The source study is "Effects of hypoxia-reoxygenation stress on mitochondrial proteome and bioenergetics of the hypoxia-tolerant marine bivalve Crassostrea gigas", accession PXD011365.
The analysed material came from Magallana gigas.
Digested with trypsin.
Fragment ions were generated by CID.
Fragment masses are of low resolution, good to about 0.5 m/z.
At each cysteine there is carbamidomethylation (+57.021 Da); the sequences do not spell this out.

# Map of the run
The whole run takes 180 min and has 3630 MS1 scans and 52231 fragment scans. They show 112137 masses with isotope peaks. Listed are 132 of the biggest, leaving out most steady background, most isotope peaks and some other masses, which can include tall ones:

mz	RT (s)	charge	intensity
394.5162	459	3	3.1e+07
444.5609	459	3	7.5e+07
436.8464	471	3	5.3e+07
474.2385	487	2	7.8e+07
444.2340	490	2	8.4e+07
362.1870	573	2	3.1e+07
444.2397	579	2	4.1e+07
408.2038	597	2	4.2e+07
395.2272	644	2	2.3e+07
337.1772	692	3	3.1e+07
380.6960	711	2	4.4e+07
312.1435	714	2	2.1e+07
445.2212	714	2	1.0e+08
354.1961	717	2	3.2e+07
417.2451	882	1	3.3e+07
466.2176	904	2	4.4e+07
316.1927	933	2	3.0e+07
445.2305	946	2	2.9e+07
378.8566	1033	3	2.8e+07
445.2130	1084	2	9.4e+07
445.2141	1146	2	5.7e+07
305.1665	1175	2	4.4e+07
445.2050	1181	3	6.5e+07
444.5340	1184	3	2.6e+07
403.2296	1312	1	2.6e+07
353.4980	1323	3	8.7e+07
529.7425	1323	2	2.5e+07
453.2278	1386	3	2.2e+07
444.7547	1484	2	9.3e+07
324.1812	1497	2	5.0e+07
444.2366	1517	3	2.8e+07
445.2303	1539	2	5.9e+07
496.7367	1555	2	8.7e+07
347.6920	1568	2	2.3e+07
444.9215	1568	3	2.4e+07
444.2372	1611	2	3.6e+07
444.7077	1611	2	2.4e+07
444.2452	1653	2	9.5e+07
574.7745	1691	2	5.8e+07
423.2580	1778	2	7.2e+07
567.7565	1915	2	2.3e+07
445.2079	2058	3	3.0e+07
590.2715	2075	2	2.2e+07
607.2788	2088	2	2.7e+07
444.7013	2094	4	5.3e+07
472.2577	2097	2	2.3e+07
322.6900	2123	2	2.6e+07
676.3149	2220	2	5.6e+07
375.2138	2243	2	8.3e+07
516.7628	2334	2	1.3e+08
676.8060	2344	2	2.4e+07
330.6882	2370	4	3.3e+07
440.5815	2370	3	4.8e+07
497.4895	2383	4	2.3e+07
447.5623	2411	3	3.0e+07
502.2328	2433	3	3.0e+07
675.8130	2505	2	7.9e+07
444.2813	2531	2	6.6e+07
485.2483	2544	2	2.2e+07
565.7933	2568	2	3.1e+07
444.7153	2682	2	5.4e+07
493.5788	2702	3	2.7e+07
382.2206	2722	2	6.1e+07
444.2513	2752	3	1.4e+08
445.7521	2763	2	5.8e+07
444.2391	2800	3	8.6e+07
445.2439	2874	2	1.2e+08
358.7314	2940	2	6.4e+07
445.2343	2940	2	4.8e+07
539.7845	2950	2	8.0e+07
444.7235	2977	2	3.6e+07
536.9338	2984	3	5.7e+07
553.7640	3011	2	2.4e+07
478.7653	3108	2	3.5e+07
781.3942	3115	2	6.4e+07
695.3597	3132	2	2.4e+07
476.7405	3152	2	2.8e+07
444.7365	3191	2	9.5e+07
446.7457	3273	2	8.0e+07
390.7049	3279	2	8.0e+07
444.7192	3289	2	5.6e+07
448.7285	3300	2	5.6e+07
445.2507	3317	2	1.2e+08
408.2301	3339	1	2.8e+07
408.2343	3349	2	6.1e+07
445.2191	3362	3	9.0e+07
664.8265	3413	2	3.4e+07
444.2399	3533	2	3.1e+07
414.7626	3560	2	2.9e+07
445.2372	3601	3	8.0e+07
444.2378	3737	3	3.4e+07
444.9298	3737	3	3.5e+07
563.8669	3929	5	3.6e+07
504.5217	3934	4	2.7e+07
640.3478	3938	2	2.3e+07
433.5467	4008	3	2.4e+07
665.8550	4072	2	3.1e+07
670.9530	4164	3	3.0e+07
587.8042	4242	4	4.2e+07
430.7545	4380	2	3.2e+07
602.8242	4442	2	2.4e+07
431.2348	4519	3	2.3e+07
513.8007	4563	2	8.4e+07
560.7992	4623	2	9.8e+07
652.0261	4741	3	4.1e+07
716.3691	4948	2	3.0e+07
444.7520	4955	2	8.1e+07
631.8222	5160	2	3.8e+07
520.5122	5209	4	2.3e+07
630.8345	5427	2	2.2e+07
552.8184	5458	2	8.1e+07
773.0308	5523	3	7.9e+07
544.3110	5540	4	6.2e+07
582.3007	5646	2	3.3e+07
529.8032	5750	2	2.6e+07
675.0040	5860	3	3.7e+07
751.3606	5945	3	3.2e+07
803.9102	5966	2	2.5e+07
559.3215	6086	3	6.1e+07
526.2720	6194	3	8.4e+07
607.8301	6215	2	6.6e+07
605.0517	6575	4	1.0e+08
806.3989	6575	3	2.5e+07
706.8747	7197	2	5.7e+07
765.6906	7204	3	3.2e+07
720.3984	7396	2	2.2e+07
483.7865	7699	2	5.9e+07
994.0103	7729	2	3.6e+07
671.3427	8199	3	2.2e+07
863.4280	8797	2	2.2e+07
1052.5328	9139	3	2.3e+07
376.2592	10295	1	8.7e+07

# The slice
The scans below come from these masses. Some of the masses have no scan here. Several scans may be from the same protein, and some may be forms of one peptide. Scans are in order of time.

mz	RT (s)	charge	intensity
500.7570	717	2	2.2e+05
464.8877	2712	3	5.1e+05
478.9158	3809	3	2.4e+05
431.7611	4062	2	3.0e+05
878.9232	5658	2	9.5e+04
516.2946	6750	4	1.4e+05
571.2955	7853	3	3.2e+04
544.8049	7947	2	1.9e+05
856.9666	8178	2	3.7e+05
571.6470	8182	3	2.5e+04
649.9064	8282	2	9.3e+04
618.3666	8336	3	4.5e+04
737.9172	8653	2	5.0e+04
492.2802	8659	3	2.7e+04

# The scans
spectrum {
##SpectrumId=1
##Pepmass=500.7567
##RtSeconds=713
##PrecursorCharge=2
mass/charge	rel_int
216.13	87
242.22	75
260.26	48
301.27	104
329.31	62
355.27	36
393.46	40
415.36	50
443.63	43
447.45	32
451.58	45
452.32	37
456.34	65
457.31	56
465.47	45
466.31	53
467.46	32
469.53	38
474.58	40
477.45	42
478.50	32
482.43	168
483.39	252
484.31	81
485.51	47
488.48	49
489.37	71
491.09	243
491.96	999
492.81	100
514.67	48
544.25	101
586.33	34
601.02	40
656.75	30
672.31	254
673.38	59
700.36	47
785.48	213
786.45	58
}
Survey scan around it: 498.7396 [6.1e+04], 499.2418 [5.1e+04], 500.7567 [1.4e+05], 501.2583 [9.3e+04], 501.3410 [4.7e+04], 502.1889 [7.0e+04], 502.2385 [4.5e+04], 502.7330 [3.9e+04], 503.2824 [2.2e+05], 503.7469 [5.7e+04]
Call: NTLQENPGK
Reliability: 99%
Runners-up: none
Protein: DZIP3-like HEPN domain-containing protein (A0A8W8JTG4, Magallana gigas)
Marked peaks:
y4 415.36
y5 544.25
y6 672.31
y7 785.48
b2 216.13
b3 329.31
b4 457.31
b5 586.33
b6 700.36
y3 or a3 301.27
precursor-H2O 2+ 491.96
y6 13C 673.38
y7 13C 786.45

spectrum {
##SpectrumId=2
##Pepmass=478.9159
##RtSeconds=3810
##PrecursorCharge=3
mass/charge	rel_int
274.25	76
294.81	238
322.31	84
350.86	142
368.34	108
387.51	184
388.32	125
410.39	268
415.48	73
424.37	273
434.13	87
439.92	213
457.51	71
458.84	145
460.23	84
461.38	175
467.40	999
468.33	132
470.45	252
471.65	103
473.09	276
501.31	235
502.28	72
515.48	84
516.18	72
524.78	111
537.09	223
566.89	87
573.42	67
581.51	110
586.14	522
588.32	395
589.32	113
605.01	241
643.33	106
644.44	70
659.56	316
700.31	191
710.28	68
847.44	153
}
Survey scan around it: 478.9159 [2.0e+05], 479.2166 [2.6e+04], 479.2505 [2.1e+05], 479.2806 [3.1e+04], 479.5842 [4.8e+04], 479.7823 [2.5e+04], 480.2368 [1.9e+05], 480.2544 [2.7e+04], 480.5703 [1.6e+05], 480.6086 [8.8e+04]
Call: KGVDNEGFSNIRV
Reliability: 99%
Runners-up: none
Protein: Transporter (CGI_10011255, K1RLB2, Magallana gigas)
Marked peaks:
y2 274.25
y4 501.31
y5 588.32
y5 2+ 294.81
y6 2+ 368.34
y8 2+ 461.38
b6 643.33
b6 2+ 322.31
b7 700.31
b7 2+ 350.86
b8 847.44
b8 2+ 424.37
b9 2+ 467.40
b10 2+ 524.78
b11 2+ 581.51
b12 2+ 659.56
y10-H2O 2+ 566.89
b9-H2O 2+ 458.84
precursor-H2O 3+ 473.09
y4 13C 502.28
y5 13C 589.32

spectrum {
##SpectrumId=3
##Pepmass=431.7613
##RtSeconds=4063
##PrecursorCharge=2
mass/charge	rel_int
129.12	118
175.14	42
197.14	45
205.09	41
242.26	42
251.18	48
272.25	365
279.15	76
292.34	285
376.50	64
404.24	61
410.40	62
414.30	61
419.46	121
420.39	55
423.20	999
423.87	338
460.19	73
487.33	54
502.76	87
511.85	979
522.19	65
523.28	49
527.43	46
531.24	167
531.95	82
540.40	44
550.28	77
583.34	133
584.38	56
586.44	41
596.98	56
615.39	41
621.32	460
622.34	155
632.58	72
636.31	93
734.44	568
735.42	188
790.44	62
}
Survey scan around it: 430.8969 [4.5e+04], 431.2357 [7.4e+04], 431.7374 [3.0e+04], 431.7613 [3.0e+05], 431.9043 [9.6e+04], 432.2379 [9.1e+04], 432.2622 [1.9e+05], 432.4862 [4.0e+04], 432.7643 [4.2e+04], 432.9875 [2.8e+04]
Call: no confident match

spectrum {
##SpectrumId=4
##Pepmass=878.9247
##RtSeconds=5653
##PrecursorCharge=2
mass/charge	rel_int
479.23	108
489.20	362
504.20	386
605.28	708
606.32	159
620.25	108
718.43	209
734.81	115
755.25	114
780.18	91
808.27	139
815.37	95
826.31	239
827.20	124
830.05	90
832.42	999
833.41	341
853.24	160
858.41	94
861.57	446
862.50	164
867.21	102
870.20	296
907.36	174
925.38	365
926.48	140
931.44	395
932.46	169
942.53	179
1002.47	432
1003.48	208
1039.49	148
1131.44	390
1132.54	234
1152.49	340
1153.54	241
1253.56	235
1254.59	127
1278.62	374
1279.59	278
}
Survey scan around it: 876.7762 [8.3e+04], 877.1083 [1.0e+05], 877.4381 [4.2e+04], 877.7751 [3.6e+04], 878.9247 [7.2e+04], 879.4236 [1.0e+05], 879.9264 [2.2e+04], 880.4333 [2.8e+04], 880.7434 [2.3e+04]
Call: YSEVFEAVNITNNEK
Reliability: 99%
Runners-up: none
Protein: non-specific serine/threonine protein kinase (CGI_10009680, K1PUX5, Magallana gigas)
Marked peaks:
y4 504.20
y5 605.28
y6 718.43
y7 832.42
y8 931.44
y9 1002.47
y10 1131.44
y11 1278.62
b4 479.23
b6 755.25
b7 826.31
b8 925.38
b9 1039.49
b10 1152.49
b11 1253.56
y7-NH3 815.37
b7-H2O 808.27
b8-H2O 907.36
precursor-H2O 2+ 870.20
y5 13C 606.32
b7 13C 827.20
y7 13C 833.41
b8 13C 926.48
y8 13C 932.46
y9 13C 1003.48
y10 13C 1132.54
b10 13C 1153.54
b11 13C 1254.59
y11 13C 1279.59

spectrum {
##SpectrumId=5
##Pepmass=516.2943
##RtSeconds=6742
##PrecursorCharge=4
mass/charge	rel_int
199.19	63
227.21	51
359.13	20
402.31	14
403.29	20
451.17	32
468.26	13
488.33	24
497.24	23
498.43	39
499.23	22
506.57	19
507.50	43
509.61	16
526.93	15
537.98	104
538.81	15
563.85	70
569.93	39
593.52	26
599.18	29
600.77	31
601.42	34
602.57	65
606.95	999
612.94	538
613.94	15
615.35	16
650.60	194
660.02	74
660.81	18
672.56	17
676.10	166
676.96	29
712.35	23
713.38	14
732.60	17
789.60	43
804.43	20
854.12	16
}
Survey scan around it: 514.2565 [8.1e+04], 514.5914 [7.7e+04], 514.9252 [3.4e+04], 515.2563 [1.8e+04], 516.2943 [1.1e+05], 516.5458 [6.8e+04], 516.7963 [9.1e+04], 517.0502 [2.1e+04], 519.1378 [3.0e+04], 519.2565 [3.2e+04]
Call: IIEENLFEPLKEHPLLK
Reliability: 99%
Runners-up: none
Protein: DZIP3-like HEPN domain-containing protein (A0A8W8JTG4, Magallana gigas)
Marked peaks:
y9 2+ 537.98
y10 2+ 602.57
y11 2+ 676.10
y13 2+ 789.60
y15 3+ 612.94
y16 3+ 650.60
b2 227.21
b5 599.18
b6 712.35
a2 199.19
y15-H2O 3+ or y5 606.95
b6 13C 713.38

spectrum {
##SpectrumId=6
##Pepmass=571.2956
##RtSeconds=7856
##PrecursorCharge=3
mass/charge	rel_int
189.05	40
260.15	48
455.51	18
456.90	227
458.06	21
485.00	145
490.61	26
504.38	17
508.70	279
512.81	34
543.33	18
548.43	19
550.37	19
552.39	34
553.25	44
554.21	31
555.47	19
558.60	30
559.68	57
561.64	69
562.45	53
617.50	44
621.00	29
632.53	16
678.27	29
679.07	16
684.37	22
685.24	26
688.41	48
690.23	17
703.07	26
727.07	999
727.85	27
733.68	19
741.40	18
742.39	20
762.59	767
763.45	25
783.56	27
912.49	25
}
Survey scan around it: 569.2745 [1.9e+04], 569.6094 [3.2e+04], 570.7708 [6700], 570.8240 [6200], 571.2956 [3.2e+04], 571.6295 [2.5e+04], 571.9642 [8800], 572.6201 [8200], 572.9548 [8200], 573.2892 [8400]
Call: GMAPDLPEDLYHLIK
Reliability: 90%
Runners-up: none
Protein: Small ribosomal subunit protein uS15 (A0A8W8N791, Magallana gigas)
Marked peaks:
y10 2+ 621.00
y11 2+ 678.27
y12 3+ 485.00
y13 2+ 762.59
y13 3+ 508.70
b2 189.05
b14 2+ 783.56
y12 2+ or b13 2+ 727.07

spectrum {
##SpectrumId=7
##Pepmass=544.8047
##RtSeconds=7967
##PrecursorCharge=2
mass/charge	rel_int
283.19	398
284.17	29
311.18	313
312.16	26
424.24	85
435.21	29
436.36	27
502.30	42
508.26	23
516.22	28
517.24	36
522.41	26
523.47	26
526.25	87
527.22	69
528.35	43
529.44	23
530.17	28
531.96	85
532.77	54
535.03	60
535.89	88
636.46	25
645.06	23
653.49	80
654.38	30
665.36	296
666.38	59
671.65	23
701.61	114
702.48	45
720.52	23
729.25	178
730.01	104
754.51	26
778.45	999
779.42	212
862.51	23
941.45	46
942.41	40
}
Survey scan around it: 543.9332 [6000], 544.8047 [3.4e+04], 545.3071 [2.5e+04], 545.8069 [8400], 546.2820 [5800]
Call: FYLYELLK
Reliability: 99%
Runners-up: none
Protein: non-specific serine/threonine protein kinase (CGI_10009680, K1PUX5, Magallana gigas)
Marked peaks:
y4 502.30
y5 665.36
y6 778.45
y7 941.45
b2 311.18
b3 424.24
a2 283.19
precursor-H2O 2+ 535.89
y5 13C 666.38
y6 13C 779.42

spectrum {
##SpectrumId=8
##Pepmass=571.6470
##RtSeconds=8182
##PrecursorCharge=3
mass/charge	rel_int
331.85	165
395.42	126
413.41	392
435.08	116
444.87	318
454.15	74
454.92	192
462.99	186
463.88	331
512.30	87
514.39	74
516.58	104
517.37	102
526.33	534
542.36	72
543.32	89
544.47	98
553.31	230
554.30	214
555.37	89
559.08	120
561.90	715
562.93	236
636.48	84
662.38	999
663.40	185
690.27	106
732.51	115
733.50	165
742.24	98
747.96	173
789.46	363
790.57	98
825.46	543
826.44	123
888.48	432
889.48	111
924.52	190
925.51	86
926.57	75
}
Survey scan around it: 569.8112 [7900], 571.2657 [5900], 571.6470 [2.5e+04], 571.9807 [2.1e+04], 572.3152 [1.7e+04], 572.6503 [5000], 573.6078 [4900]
Call: SGPSLTFVVYPFAVTK
Reliability: 90%
Runners-up: none
Protein: Transporter (CGI_10011255, K1RLB2, Magallana gigas)
Marked peaks:
y6 662.38
y6 2+ 331.85
y7 825.46
y7 2+ 413.41
y8 924.52
y8 2+ 462.99
y9 2+ 512.30
y11 2+ 636.48
b6 543.32
b7 690.27
b8 789.46
b8 2+ 395.42
b9 888.48
b9 2+ 444.87
b10 2+ 526.33
b14 2+ 733.50
y6 13C 663.40
b8 13C 790.57
y7 13C 826.44
b9 13C 889.48
y8 13C 925.51

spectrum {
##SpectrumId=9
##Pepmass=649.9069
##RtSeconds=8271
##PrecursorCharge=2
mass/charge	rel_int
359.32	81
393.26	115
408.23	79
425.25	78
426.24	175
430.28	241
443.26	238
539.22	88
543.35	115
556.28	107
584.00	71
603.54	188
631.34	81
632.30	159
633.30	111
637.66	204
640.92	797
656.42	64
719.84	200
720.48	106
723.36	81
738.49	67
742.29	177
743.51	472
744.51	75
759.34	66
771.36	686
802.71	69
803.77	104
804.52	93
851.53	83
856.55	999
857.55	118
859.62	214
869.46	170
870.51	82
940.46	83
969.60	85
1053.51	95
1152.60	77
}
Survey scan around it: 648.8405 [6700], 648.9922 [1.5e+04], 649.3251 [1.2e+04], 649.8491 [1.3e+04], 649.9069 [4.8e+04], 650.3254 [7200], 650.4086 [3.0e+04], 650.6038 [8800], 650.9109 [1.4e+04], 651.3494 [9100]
Call: GGTNIISLLAIVK
Reliability: 99%
Runners-up: none
Protein: non-specific serine/threonine protein kinase (CGI_10009680, K1PUX5, Magallana gigas)
Marked peaks:
y3 359.32
y4 430.28
y5 543.35
y6 656.42
y7 743.51
y8 856.55
y9 969.60
b5 443.26
b6 556.28
b9 869.46
b10 940.46
b11 1053.51
b12 1152.60
y11-H2O 2+ 584.00
b5-H2O 425.25
b5-NH3 426.24
b6-NH3 539.22
b8-H2O 738.49
b9-H2O 851.53
precursor-H2O 2+ 640.92
y7 13C 744.51
y8 13C 857.55
b9 13C 870.51

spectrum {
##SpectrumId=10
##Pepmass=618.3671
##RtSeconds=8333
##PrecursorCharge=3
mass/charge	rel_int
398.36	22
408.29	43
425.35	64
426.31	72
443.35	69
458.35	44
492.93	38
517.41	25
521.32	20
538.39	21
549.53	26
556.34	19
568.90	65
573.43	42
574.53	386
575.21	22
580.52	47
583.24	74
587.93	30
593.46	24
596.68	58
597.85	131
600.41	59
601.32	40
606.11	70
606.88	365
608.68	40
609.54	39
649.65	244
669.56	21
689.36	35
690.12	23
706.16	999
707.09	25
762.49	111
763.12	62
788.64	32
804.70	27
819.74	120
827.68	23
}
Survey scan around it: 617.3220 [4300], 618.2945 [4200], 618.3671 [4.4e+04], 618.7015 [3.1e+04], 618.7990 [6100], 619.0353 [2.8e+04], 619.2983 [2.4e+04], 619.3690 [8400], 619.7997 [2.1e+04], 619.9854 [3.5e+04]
Call: GGTNIISLLAIVKDPVSR
Reliability: 99%
Runners-up: none
Protein: non-specific serine/threonine protein kinase (CGI_10009680, K1PUX5, Magallana gigas)
Marked peaks:
y4 458.35
y5 573.43
y12 2+ 649.65
y13 2+ 706.16
y14 2+ 762.49
y15 2+ 819.74
b5 443.35
b6 556.34
y11-NH3 2+ 597.85
b5-H2O 425.35
b6-H2O 538.39

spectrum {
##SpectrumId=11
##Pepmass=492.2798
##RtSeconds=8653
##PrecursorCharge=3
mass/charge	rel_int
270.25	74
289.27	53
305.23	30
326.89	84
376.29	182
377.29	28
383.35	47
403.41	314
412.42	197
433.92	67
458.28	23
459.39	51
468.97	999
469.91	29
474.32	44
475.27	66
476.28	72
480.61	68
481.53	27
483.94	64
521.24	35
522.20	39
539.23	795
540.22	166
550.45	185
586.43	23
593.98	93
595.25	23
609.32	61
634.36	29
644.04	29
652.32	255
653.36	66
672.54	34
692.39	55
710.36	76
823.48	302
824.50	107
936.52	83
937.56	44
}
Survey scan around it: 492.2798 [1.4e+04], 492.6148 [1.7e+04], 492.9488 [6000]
Call: LGDPILTLLYSNR
Reliability: 99%
Runners-up: none
Protein: DZIP3-like HEPN domain-containing protein (A0A8W8JTG4, Magallana gigas)
Marked peaks:
y2 289.27
y3 376.29
y4 539.23
y4 2+ 270.25
y5 652.32
y5 2+ 326.89
y7 2+ 433.92
y10 2+ 595.25
b6 609.32
b6 2+ 305.23
b7 710.36
b8 823.48
b8 2+ 412.42
b9 936.52
b9 2+ 468.97
b10 2+ 550.45
b11 2+ 593.98
y4-H2O 521.24
y4-NH3 522.20
y5-H2O 634.36
b7-H2O 692.39
b8-H2O 2+ 403.41
y3 13C 377.29
y4 13C 540.22
y5 13C 653.36
b8 13C 824.50
b9 13C 937.56

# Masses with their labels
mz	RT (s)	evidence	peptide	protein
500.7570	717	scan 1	NTLQENPGK	DZIP3-like HEPN domain-containing protein (A0A8W8JTG4)
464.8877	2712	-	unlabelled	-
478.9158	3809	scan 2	KGVDNEGFSNIRV	Transporter (K1RLB2)
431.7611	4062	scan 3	unlabelled	-
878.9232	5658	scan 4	YSEVFEAVNITNNEK	non-specific serine/threonine protein kinase (K1PUX5)
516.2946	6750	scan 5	IIEENLFEPLKEHPLLK	DZIP3-like HEPN domain-containing protein (A0A8W8JTG4)
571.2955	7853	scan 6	GMAPDLPEDLYHLIK	Small ribosomal subunit protein uS15 (A0A8W8N791)
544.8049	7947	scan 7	FYLYELLK	non-specific serine/threonine protein kinase (K1PUX5)
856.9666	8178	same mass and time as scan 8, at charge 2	SGPSLTFVVYPFAVTK	Transporter (K1RLB2)
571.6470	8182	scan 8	SGPSLTFVVYPFAVTK	Transporter (K1RLB2)
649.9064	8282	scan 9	GGTNIISLLAIVK	non-specific serine/threonine protein kinase (K1PUX5)
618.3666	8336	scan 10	GGTNIISLLAIVKDPVSR	non-specific serine/threonine protein kinase (K1PUX5)
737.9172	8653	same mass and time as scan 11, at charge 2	LGDPILTLLYSNR	DZIP3-like HEPN domain-containing protein (A0A8W8JTG4)
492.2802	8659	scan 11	LGDPILTLLYSNR	DZIP3-like HEPN domain-containing protein (A0A8W8JTG4)

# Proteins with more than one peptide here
- Scans 1, 5 and 11: 3 peptides of DZIP3-like HEPN domain-containing protein (A0A8W8JTG4, Magallana gigas). These scans cover residues 312-333 and 483-499 of its 519 residues.
- Scans 2 and 8: 2 peptides of Transporter (CGI_10011255, K1RLB2, Magallana gigas). These scans cover residues 393-408 and 656-668 of its 668 residues.
- Scans 4, 7, 9 and 10: 4 peptides of non-specific serine/threonine protein kinase (CGI_10009680, K1PUX5, Magallana gigas). These scans cover residues 48-62, 88-105 and 133-140 of its 386 residues.